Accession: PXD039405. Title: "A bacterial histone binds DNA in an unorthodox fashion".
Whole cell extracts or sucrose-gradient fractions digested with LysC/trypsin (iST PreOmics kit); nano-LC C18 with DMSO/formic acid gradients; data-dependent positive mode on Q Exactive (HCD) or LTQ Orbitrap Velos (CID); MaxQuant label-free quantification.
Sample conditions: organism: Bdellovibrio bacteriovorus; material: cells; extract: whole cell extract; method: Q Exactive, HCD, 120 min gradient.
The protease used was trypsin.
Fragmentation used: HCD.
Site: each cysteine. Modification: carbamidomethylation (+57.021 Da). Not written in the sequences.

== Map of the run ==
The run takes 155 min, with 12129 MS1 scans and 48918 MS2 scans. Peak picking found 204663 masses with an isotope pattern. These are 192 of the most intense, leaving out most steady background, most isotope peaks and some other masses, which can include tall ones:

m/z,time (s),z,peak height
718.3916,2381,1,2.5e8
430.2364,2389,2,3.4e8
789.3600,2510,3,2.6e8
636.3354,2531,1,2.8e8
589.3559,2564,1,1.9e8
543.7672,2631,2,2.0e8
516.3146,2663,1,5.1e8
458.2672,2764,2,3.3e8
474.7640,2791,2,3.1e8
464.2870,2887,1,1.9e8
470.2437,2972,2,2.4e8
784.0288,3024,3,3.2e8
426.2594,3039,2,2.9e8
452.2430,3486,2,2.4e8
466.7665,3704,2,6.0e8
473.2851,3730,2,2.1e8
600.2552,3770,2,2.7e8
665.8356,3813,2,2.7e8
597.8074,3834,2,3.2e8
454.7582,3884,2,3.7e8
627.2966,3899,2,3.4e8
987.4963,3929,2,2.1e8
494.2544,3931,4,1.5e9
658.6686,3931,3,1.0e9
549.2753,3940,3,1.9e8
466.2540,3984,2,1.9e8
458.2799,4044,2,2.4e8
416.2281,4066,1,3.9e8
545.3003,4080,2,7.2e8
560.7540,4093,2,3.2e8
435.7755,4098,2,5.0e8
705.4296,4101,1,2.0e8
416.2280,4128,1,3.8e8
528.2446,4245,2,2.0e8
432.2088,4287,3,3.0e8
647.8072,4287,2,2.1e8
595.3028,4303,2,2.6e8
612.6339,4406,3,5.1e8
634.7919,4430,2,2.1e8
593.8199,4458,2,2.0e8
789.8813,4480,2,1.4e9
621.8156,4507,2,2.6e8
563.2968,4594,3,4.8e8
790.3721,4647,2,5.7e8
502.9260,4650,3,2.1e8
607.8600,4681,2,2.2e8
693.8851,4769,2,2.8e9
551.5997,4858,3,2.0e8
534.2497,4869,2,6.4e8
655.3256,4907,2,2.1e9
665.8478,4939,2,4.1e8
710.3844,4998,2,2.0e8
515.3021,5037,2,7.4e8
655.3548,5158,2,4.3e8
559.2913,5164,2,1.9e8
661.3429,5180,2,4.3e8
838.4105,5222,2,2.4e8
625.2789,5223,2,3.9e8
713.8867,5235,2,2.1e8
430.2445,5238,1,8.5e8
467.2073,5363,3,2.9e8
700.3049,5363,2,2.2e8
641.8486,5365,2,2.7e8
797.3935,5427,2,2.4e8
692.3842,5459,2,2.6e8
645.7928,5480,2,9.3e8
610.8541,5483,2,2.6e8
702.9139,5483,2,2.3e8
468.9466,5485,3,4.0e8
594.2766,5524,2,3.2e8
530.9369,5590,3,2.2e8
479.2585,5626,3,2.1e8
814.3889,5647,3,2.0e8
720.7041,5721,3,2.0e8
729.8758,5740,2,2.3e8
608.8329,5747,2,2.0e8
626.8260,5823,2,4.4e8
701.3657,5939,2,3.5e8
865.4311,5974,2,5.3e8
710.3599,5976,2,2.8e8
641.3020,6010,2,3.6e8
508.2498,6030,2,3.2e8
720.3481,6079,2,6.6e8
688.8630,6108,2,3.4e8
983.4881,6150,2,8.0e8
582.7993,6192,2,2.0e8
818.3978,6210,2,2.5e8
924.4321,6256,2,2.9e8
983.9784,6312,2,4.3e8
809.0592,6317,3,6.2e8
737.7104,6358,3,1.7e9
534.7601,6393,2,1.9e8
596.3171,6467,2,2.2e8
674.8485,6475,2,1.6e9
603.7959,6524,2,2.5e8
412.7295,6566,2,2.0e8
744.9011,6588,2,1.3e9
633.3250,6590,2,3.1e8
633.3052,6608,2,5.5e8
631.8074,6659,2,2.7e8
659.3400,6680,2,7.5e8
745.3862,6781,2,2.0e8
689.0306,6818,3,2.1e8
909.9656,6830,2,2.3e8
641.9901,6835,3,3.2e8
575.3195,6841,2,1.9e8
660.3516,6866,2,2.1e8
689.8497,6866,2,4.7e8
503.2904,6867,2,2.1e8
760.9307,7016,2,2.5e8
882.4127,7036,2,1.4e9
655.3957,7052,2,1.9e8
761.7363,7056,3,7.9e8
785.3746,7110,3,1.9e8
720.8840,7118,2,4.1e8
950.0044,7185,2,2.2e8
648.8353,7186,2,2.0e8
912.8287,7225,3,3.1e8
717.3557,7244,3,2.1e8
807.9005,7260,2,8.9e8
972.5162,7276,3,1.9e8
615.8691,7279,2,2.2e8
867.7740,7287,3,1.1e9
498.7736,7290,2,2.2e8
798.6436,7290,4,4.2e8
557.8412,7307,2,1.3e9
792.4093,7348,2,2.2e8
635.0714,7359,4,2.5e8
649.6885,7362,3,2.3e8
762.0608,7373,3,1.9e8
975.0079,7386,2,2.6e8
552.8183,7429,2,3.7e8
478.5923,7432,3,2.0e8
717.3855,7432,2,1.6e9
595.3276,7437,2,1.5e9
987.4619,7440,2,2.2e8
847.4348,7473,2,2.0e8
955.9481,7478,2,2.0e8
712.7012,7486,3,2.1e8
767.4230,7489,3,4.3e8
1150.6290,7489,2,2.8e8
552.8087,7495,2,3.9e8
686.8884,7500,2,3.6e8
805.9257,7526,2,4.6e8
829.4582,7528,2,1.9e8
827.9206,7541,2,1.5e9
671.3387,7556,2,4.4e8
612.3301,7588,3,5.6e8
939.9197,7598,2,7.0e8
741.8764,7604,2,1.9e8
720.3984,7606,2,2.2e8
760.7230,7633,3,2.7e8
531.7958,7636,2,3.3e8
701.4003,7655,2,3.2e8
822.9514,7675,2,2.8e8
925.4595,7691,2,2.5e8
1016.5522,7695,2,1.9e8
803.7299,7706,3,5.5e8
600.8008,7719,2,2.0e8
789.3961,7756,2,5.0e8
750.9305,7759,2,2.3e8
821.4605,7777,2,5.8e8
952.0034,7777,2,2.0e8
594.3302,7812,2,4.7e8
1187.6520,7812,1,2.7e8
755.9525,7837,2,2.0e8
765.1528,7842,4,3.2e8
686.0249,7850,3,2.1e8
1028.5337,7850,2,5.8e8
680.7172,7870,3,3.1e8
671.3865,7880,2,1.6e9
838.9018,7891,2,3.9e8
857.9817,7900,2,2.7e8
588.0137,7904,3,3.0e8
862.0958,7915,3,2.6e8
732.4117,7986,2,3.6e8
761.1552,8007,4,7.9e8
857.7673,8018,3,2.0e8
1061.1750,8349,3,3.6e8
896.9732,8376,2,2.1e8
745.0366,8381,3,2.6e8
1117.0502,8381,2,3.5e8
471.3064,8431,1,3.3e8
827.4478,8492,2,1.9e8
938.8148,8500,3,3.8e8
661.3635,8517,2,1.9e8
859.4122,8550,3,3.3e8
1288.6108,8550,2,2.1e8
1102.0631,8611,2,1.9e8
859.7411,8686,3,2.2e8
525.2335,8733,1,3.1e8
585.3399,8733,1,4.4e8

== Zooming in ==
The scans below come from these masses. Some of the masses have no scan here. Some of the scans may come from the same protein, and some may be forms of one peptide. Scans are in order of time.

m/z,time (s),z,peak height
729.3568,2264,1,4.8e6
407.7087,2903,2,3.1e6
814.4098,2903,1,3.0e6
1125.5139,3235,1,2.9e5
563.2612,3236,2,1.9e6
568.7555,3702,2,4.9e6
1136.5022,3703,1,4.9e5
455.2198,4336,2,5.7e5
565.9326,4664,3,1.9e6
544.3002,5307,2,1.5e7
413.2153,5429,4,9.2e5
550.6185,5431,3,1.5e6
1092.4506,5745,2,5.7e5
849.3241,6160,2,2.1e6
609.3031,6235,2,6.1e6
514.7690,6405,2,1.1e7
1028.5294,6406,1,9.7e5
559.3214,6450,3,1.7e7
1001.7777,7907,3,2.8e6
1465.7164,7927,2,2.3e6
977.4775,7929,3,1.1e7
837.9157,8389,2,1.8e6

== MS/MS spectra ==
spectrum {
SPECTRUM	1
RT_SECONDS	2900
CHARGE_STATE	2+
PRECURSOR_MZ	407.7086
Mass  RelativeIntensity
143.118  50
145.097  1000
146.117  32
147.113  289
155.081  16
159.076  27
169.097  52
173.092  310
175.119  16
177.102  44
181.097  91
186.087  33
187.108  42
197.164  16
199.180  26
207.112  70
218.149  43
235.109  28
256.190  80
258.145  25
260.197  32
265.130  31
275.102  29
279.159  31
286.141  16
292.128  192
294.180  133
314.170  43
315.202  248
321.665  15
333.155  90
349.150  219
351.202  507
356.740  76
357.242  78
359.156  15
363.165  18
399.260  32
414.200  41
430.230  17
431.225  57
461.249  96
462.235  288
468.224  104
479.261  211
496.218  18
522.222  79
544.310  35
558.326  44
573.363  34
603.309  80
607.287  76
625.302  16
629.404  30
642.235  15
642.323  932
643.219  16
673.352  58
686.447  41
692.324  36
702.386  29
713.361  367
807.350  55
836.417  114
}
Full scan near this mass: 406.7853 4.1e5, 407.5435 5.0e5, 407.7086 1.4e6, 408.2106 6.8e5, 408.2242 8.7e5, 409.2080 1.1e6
Peak identities:
147.11	y1
294.18	y2
351.20	y3
479.26	y4
642.32	y5
321.67	y5(2+)
713.36	y6
173.09	b2
461.25	y4-H2O
462.24	y4-NH3
625.30	y5-NH3
155.08	b2-H2O
145.10	a2
186.09	internal QG
207.11	internal AY-CO
235.11	internal AY
292.13	internal YQ
333.16	internal QGF
349.15	internal YQG
363.17	internal AYQ
496.22	internal YQGF
Putative peptide: TAYQGFK
Estimated probability: 0.99
Alternatives: -

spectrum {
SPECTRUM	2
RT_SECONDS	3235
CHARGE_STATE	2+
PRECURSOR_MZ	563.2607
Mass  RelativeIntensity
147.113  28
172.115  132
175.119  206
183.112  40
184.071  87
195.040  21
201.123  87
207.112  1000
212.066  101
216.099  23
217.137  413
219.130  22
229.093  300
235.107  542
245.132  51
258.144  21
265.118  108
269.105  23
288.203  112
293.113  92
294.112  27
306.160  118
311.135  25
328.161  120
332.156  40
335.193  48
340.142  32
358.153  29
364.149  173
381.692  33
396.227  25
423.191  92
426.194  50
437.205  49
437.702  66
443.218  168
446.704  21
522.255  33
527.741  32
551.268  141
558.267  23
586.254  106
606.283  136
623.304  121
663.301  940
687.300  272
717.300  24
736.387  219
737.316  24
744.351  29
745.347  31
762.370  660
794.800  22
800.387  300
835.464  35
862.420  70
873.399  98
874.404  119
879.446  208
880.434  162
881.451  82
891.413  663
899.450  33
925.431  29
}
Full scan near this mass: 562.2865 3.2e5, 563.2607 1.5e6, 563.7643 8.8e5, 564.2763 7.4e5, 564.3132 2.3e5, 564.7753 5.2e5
Peak identities:
175.12	y1
306.16	y2
443.22	y3
606.28	y4
663.30	y5
332.16	y5(2+)
762.37	y6
381.69	y6(2+)
891.41	y7
527.74	y8(2+)
235.11	b2
364.15	b3
426.19	y3-NH3
745.35	y6-NH3
873.40	y7-H2O
437.21	y7-H2O(2+)
437.70	y7-NH3(2+)
207.11	a2
265.12	internal YE-CO
269.11	internal HM
293.11	internal YE
358.15	internal GYH
Putative peptide: AYEVGYHMR
Estimated probability: 0.99
Alternatives: -

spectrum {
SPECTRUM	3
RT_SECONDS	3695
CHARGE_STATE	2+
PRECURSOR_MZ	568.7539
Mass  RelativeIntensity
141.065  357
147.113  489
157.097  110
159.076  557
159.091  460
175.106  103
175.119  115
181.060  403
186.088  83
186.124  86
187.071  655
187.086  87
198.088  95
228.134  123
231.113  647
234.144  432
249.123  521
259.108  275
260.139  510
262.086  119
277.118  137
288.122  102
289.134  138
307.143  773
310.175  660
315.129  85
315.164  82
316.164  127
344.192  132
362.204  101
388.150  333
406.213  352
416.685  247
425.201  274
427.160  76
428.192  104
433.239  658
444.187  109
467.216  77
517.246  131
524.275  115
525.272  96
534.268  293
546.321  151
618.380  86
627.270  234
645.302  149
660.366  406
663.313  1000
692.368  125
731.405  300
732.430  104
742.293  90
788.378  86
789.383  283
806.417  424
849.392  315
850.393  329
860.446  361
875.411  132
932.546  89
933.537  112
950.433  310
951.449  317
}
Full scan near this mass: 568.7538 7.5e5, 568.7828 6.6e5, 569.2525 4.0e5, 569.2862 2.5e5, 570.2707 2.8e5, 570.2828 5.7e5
Peak identities:
147.11	y1
307.14	y2
406.21	y3
534.27	y4
663.31	y5
849.39	y6
425.20	y6(2+)
950.43	y7
187.07	b2
288.12	b3
289.13	y2-H2O
517.25	y4-NH3
645.30	y5-H2O
416.69	y6-NH3(2+)
467.22	y7-NH3(2+)
159.08	a2
444.19	internal WEQ
159.09	imm W
850.39	y6 M+1
Putative peptide: GETWEQVCK
Estimated probability: 0.99
Alternatives: -
Probably mixed in: EFEANIAQSK/2 at m/z 568.78, with y2 234.14, b2 277.12, y3 362.20, y4 433.24, y5 546.32, y6 660.37, y7 731.41, y8 860.45

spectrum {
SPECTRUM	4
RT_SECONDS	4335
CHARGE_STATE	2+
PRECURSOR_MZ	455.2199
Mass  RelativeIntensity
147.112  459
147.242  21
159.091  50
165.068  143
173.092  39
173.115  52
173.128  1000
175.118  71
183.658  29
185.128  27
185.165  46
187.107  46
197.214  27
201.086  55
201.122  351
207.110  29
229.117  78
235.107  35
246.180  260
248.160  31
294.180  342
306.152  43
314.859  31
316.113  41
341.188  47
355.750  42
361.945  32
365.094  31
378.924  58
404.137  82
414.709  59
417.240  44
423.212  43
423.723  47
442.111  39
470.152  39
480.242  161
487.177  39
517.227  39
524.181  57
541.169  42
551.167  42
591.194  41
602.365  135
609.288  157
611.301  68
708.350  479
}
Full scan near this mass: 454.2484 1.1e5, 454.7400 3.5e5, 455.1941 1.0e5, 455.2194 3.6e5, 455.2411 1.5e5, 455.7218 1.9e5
Peak identities:
147.11	y1
246.18	y2
602.37	y5
365.09	b3
551.17	b4
487.18	b4-CH4SO
159.09	imm W
Putative peptide: M[Oxidation]CGWLVK
Estimated probability: 0.98
Alternatives: -

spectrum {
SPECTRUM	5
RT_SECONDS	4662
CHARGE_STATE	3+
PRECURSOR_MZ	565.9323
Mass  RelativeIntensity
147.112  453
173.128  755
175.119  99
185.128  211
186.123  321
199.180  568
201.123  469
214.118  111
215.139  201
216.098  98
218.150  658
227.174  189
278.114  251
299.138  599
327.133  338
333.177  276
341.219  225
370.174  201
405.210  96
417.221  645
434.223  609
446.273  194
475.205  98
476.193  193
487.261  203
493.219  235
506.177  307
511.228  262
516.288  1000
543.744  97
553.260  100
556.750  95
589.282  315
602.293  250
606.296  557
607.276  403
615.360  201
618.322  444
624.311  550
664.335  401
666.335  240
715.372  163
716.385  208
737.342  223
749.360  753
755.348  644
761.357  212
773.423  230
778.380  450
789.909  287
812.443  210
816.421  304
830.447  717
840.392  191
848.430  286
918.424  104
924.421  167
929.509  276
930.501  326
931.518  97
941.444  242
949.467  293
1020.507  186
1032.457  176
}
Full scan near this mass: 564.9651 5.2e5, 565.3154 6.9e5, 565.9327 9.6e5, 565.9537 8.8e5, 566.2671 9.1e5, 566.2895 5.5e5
Peak identities:
147.11	y1
218.15	y2
333.18	y3
434.22	y4
664.34	y6
778.38	y7
941.44	y8
216.10	b2
511.23	b5
624.31	b6
755.35	b7
918.42	b8
1032.46	b9
201.12	y2-NH3
761.36	y7-NH3
924.42	y8-NH3
493.22	b5-H2O
606.30	b6-H2O
607.28	b6-NH3
737.34	b7-H2O
Putative peptide: QSHASIMYNVMTDAK
Estimated probability: 0.99
Alternatives: -
Probably mixed in: YYAPGTNVGGTVVGGQR/3 at m/z 565.95, with y1 175.12, b2 327.13, y4 417.22, y5 516.29, y6 615.36, y8 773.42, y9 830.45

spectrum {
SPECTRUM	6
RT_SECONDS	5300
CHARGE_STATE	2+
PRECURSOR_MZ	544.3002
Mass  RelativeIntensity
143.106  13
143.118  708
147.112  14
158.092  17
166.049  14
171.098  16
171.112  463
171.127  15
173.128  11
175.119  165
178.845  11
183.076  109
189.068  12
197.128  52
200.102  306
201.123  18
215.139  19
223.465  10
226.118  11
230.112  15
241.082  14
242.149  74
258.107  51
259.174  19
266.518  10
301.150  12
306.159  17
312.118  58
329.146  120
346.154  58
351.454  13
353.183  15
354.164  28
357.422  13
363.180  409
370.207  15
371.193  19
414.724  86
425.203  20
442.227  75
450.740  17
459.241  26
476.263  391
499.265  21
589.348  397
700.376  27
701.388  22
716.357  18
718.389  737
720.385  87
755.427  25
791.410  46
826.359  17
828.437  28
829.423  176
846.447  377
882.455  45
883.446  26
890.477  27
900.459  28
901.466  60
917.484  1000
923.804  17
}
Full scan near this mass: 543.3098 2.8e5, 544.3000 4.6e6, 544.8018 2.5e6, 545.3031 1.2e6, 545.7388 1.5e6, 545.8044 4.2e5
Peak identities:
175.12	y1
306.16	y2
363.18	y3
476.26	y4
589.35	y5
718.39	y6
846.45	y7
917.48	y8
459.24	y8(2+)
171.11	b2
242.15	b3
370.21	b4
158.09	y1-NH3
346.15	y3-NH3
700.38	y6-H2O
828.44	y7-H2O
829.42	y7-NH3
414.72	y7-H2O(2+)
900.46	y8-NH3
353.18	b4-NH3
143.12	a2
189.07	internal GM
200.10	internal AQ
230.11	internal QE-CO
258.11	internal QE
329.15	internal AQE
371.19	internal QEL
442.23	internal AQEL
Putative peptide: AVAQELIGMR
Estimated probability: 0.99
Alternatives: -

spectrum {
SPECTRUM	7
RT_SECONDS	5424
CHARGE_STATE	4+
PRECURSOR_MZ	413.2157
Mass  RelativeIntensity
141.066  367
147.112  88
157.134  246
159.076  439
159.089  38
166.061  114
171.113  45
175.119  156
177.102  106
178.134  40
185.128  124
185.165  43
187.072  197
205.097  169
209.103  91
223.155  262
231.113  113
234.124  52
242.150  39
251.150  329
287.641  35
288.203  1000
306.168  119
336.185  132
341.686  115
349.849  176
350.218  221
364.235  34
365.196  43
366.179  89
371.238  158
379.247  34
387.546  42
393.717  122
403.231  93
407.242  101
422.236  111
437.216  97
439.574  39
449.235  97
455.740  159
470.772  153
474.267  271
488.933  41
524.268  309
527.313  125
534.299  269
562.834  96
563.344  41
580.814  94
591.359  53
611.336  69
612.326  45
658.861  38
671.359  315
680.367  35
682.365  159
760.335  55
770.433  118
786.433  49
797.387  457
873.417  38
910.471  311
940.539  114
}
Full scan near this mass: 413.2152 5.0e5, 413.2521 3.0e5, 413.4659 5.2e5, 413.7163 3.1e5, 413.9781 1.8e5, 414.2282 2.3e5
Peak identities:
175.12	y1
288.20	y2
403.23	y3
474.27	y4
611.34	y5
306.17	y5(2+)
682.37	y6
341.69	y6(2+)
797.39	y7
910.47	y8
455.74	y8(2+)
524.27	y9(2+)
349.85	y9(3+)
580.81	y10(2+)
387.55	y10(3+)
658.86	y12(2+)
439.57	y12(3+)
187.07	b2
159.08	a2
177.10	internal FG-CO
205.10	internal FG
209.10	internal AH
223.16	internal LH-CO
251.15	internal LH
350.22	internal VLH
364.24	internal LHI
366.18	internal HID
407.24	internal GVLH
437.22	internal HIDA
Putative peptide: GEFGVLHIDAHADLR
Estimated probability: 0.99
Alternatives: -

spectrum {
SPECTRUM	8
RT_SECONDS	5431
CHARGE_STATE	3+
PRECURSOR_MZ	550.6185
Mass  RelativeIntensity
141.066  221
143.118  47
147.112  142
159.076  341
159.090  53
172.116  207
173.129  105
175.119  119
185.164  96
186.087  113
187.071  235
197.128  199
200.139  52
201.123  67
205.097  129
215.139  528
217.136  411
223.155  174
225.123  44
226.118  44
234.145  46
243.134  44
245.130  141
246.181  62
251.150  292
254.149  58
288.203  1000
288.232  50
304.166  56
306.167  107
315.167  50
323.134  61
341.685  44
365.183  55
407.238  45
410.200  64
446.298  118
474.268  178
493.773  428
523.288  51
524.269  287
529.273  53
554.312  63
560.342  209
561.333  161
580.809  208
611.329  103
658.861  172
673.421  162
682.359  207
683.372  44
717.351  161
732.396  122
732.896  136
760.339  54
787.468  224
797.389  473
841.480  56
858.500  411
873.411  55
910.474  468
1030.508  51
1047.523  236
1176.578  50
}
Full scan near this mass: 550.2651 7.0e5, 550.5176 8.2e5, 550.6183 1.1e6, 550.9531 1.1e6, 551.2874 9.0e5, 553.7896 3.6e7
Same neutral mass as scan 7, at another charge and at about the same time. Shared peaks include that scan's y5(2+), y6, y6(2+), y7, y8, y9(2+), y10(2+) and y12(2+).
Peak identities:
175.12	y1
288.20	y2
474.27	y4
611.33	y5
306.17	y5(2+)
682.36	y6
341.69	y6(2+)
797.39	y7
910.47	y8
1047.52	y9
524.27	y9(2+)
580.81	y10(2+)
658.86	y12(2+)
732.40	y13(2+)
187.07	b2
1176.58	b11
1030.51	y9-NH3
159.08	a2
205.10	internal FG
223.16	internal LH-CO
251.15	internal LH
304.17	internal FGV
407.24	internal GVLH
732.90	y13(2+) M+1
Putative peptide: GEFGVLHIDAHADLR
Estimated probability: 0.99
Alternatives: -
Probably mixed in: EIANINSLVK/2 at m/z 550.82, with y1 147.11, b2 243.13, y2 246.18, y4 446.30, y5 560.34, y6 673.42, y7 787.47, y8 858.50

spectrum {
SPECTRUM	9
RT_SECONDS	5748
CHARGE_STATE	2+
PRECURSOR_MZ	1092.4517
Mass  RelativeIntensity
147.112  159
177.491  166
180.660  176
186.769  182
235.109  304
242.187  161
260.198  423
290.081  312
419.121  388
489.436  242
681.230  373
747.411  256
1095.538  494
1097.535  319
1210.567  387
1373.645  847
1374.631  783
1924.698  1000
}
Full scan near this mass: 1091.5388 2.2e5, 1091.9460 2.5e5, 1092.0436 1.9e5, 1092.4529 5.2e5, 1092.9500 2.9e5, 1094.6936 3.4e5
Peak identities:
147.11	y1
260.20	y2
747.41	y6
1095.54	y9
1210.57	y10
1373.65	y11
681.23	b5
242.19	y2-H2O
235.11	a2
290.08	internal CE
Putative peptide: DFCEEEYDFSNSREDIK with an M+1 precursor
Estimated probability: 0.90
Alternatives: -

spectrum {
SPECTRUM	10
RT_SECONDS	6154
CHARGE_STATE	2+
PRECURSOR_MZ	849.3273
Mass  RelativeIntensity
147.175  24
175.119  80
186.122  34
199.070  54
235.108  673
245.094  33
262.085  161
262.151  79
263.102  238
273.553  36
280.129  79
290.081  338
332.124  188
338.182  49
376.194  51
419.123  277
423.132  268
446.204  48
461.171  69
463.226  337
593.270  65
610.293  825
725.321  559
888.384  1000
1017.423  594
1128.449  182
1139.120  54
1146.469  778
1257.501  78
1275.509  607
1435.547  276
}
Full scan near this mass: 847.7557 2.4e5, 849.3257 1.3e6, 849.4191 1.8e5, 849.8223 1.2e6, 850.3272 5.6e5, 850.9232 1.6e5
Peak identities:
175.12	y1
262.15	y2
376.19	y3
463.23	y4
610.29	y5
725.32	y6
888.38	y7
1017.42	y8
1146.47	y9
1275.51	y10
1435.55	y11
263.10	b2
423.13	b3
593.27	y5-NH3
1128.45	y9-H2O
1257.50	y10-H2O
245.09	b2-H2O
235.11	a2
262.09	internal CE-CO
290.08	internal CE
419.12	internal CEE
Putative peptide: DFCEEEYDFSNSR
Estimated probability: 0.99
Alternatives: -

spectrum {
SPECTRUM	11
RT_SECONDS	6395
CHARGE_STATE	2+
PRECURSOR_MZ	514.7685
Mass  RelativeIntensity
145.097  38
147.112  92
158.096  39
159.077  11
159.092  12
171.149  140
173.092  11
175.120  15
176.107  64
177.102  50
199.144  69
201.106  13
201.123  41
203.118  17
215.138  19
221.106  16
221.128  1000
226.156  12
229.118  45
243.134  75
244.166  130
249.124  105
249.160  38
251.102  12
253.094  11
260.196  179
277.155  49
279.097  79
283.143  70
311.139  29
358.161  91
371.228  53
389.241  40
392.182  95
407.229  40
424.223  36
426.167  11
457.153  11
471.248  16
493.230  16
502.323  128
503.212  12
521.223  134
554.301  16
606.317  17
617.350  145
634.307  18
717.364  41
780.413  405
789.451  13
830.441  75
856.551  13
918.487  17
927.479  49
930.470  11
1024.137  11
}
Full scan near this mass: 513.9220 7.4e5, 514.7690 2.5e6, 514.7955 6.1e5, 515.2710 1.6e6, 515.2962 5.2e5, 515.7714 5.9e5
Peak identities:
147.11	y1
260.20	y2
389.24	y3
502.32	y4
617.35	y5
780.41	y6
927.48	y7
249.12	b2
371.23	y3-H2O
221.13	a2
201.12	internal DL-CO
215.14	internal LE-CO
229.12	internal DL
243.13	internal LE
251.10	internal YD-CO
279.10	internal YD
283.14	internal FY-CO
311.14	internal FY
358.16	internal DLE
392.18	internal YDL
426.17	internal FYD
471.25	internal DLEL
521.22	internal YDLE
Putative peptide: TFYDLELK
Estimated probability: 0.99
Alternatives: -

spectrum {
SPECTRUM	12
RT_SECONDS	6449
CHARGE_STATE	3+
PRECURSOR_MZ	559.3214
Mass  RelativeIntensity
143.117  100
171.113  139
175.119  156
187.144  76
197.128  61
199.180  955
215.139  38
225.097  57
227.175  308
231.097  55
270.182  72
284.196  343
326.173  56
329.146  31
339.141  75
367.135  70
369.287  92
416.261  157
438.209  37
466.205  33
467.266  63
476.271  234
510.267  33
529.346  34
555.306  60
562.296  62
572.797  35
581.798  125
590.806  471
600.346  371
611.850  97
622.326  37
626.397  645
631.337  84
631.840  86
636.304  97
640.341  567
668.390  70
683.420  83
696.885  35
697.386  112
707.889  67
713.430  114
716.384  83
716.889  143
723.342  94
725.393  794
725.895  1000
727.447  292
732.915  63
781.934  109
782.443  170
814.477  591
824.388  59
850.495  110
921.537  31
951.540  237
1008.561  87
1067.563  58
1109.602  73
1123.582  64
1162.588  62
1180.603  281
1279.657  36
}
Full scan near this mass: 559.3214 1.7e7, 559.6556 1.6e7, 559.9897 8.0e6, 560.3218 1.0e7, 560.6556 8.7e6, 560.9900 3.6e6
Peak identities:
175.12	y1
416.26	y4
529.35	y5
626.40	y6
727.45	y7
814.48	y8
951.54	y9
476.27	y9(2+)
1123.58	y11
562.30	y11(2+)
1180.60	y12
590.81	y12(2+)
640.34	y13(2+)
696.89	y14(2+)
725.39	y15(2+)
781.93	y16(2+)
227.18	b2
284.20	b3
467.27	y9-H2O(2+)
1162.59	y12-H2O
581.80	y12-H2O(2+)
631.34	y13-H2O(2+)
716.38	y15-H2O(2+)
199.18	a2
143.12	internal LG-CO
171.11	internal LG
225.10	internal HS
270.18	internal GLV
329.15	internal VGGD
367.14	internal GGDH
631.84	y13-H2O(2+) M+1
716.89	y15-H2O(2+) M+1
725.90	y15(2+) M+1
782.44	y16(2+) M+1
Putative peptide: LLGLVGGDHSTPLGAIR
Estimated probability: 0.99
Alternatives: -
Probably mixed in: LTELLTSAHIPNLTR/3 at m/z 560.32, with b2 215.14, y5 600.35, y6 713.43, y9 1008.56, y10 1109.60

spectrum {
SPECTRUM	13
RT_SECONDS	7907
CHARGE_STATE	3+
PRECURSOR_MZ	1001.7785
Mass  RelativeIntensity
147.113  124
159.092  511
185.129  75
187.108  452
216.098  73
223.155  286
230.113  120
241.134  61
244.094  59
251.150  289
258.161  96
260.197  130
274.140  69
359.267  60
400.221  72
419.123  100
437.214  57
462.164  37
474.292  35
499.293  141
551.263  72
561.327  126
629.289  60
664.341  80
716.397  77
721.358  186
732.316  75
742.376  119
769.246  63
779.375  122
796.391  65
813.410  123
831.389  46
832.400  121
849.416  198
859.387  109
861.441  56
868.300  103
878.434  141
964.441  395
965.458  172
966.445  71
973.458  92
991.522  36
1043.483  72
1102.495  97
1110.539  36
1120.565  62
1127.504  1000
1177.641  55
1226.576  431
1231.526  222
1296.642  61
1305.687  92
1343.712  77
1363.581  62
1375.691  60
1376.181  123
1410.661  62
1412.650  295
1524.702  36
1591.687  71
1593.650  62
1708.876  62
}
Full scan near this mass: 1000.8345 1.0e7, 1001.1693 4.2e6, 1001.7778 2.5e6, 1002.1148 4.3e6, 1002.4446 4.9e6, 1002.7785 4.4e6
Peak identities:
147.11	y1
260.20	y2
359.27	y3
474.29	y4
561.33	y5
721.36	y6
849.42	y7
964.44	y8
1127.50	y9
1226.58	y10
1412.65	y11
185.13	b2
400.22	b4
499.29	b5
742.38	b7
813.41	b8
973.46	b9
1102.50	b10
1231.53	b11
1591.69	b14
832.40	y7-NH3
796.39	b8-NH3
216.10	internal SQ
230.11	internal TQ
244.09	internal NE
419.12	internal CEE
462.16	internal CSDV
159.09	imm W
Putative peptide: LASQVNEACEEMTQWVYDQCSDVLK
Estimated probability: 0.99
Alternatives: -

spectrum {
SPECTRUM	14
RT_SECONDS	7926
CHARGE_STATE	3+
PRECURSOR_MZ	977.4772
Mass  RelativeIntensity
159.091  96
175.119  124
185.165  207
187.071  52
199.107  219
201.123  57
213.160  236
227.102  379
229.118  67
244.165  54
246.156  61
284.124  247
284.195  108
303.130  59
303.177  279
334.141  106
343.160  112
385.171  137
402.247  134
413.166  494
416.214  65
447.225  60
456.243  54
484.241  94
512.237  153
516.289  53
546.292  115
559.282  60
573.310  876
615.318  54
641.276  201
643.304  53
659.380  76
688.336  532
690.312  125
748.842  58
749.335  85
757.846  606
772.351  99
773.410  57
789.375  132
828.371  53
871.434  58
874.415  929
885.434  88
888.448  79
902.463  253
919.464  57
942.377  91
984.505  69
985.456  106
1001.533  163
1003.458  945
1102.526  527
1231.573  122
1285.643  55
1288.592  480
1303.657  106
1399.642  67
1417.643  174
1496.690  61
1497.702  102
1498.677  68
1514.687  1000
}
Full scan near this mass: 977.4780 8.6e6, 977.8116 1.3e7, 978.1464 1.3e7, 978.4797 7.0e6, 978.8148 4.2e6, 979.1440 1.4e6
Peak identities:
175.12	y1
246.16	y2
303.18	y3
402.25	y4
516.29	y5
573.31	y6
688.34	y7
874.42	y8
1003.46	y9
1102.53	y10
1231.57	y11
1288.59	y12
1417.64	y13
1514.69	y14
757.85	y14(2+)
213.16	b2
284.20	b3
546.29	b5
659.38	b6
902.46	b8
1001.53	b9
1303.66	b13
985.46	y9-H2O
1496.69	y14-H2O
748.84	y14-H2O(2+)
749.34	y14-NH3(2+)
885.43	b8-NH3
984.51	b9-NH3
1285.64	b13-H2O
185.17	a2
187.07	internal EG
199.11	internal PE-CO
201.12	internal DL-CO
227.10	internal PE
229.12	internal DL
284.12	internal PEG
303.13	internal STGG
334.14	internal AFD
343.16	internal DLN
413.17	internal PEGE
447.23	internal AFDL
456.24	internal LNEV
512.24	internal PEGEV
641.28	internal PEGEVE
159.09	imm W
1497.70	y14-H2O M+1
Putative peptide: IVAFDLNEVSTGGLPEGEVEWDGNVGAR
Estimated probability: 0.99
Alternatives: -

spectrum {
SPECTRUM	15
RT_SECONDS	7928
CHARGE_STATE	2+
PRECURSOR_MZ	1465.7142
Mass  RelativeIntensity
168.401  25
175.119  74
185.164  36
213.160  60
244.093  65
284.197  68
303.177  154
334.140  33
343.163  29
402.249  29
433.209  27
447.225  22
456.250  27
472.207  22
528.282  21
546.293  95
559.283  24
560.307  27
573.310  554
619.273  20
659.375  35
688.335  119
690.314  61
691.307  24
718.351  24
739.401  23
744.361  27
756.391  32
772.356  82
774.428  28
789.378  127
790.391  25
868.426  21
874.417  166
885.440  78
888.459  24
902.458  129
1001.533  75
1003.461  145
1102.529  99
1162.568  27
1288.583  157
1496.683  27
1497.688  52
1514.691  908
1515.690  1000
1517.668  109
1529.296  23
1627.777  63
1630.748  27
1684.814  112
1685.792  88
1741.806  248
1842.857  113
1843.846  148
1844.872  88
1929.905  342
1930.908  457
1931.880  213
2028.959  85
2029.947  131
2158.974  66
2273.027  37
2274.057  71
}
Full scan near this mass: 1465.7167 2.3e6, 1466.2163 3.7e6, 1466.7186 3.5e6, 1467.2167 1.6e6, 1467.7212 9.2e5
The same neutral mass as scan 14, in a different charge state and at about the same time. Shared peaks include scan 14's y4, y6, y7, y8, y9, y10, y12 and y14.
Peak identities:
175.12	y1
303.18	y3
402.25	y4
573.31	y6
688.34	y7
874.42	y8
1003.46	y9
1102.53	y10
1288.58	y12
1514.69	y14
1627.78	y15
1684.81	y16
1741.81	y17
1842.86	y18
1929.91	y19
2028.96	y20
213.16	b2
284.20	b3
546.29	b5
659.38	b6
902.46	b8
1001.53	b9
1496.68	y14-H2O
528.28	b5-H2O
756.39	b7-NH3
885.44	b8-NH3
185.16	a2
244.09	internal NE
334.14	internal AFD
343.16	internal DLN
433.21	internal VAFD
447.23	internal AFDL
472.21	internal DLNE
1515.69	y14 M+1
1843.85	y18 M+1
1930.91	y19 M+1
2029.95	y20 M+1
Putative peptide: IVAFDLNEVSTGGLPEGEVEWDGNVGAR
Estimated probability: 0.99
Alternatives: -

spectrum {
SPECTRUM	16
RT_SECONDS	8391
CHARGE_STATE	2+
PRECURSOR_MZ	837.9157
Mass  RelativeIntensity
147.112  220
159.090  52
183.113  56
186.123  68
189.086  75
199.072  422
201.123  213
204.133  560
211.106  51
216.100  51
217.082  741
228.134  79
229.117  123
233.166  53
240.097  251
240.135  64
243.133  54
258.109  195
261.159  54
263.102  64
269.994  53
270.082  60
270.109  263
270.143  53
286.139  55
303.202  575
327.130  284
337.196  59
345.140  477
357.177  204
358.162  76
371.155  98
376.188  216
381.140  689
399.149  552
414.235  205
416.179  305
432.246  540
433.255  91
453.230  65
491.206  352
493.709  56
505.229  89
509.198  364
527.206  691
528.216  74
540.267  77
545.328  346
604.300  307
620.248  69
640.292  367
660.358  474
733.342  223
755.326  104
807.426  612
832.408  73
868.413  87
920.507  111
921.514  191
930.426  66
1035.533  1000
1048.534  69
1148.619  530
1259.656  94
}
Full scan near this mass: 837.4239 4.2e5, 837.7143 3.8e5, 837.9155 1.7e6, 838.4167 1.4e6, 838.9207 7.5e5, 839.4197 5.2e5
Peak identities:
147.11	y1
204.13	y2
303.20	y3
432.25	y4
545.33	y5
660.36	y6
807.43	y7
920.51	y8
1035.53	y9
1148.62	y10
270.11	b3
399.15	b4
527.21	b5
640.29	b6
755.33	b7
868.41	b8
186.12	y2-H2O
414.24	y4-H2O
1259.66	y11-NH3
381.14	b4-H2O
509.20	b5-H2O
371.16	a4
189.09	internal SE-CO
199.07	internal SE-H2O
201.12	internal ID-CO
217.08	internal SE
229.12	internal ID
233.17	internal LF-CO
240.10	internal EQ-H2O
243.13	internal IE
258.11	internal EQ
261.16	internal LF
263.10	internal FD
286.14	internal EVG
327.13	internal SEQ-H2O
345.14	internal SEQ
357.18	internal QID
358.16	internal DIE
376.19	internal DLF
416.18	internal ASEQ
505.23	internal FDIE
Putative peptide: [Gln->pyro-Glu]-QASEQIDLFDIEVGK
Estimated probability: 0.99
Alternatives: -

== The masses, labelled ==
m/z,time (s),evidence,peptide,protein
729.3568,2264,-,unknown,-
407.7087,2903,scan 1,TAYQGFK,Putative arginase (Q6MQV0)
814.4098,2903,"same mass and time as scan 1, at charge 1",TAYQGFK,Putative arginase (Q6MQV0)
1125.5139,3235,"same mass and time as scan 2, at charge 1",AYEVGYHMR,Putative arginase (Q6MQV0)
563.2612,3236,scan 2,AYEVGYHMR,Putative arginase (Q6MQV0)
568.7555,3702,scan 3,GETWEQVCK,Putative arginase (Q6MQV0)
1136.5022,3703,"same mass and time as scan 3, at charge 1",GETWEQVCK,Putative arginase (Q6MQV0)
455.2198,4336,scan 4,M[Oxidation]CGWLVK,Putative arginase (Q6MQV0)
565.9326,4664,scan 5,QSHASIMYNVMTDAK,Putative arginase (Q6MQV0)
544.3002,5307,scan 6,AVAQELIGMR,Putative arginase (Q6MQV0)
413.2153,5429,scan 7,GEFGVLHIDAHADLR,Putative arginase (Q6MQV0)
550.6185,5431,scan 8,GEFGVLHIDAHADLR,Putative arginase (Q6MQV0)
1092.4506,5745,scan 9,DFCEEEYDFSNSREDIK with an M+1 precursor,Putative arginase (Q6MQV0)
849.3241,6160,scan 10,DFCEEEYDFSNSR,Putative arginase (Q6MQV0)
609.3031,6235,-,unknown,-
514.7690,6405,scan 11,TFYDLELK,Putative arginase (Q6MQV0)
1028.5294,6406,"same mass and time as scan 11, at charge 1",TFYDLELK,Putative arginase (Q6MQV0)
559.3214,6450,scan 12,LLGLVGGDHSTPLGAIR,Putative arginase (Q6MQV0)
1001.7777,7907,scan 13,LASQVNEACEEMTQWVYDQCSDVLK,Putative arginase (Q6MQV0)
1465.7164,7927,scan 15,IVAFDLNEVSTGGLPEGEVEWDGNVGAR,Putative arginase (Q6MQV0)
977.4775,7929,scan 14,IVAFDLNEVSTGGLPEGEVEWDGNVGAR,Putative arginase (Q6MQV0)
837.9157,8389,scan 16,[Gln->pyro-Glu]-QASEQIDLFDIEVGK,Putative arginase (Q6MQV0)

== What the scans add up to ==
- Scans 1, 2, 3, 4, 5, 6, 7, 8, 9, 10, 11, 12, 13, 14, 15 and 16: 14 peptides of Putative arginase (Bd0356, Q6MQV0). These scans cover residues 58-81, 96-105, 118-142, 146-162, 170-206, 218-242, 248-256, 310-337 and 342-348 of its 351 residues.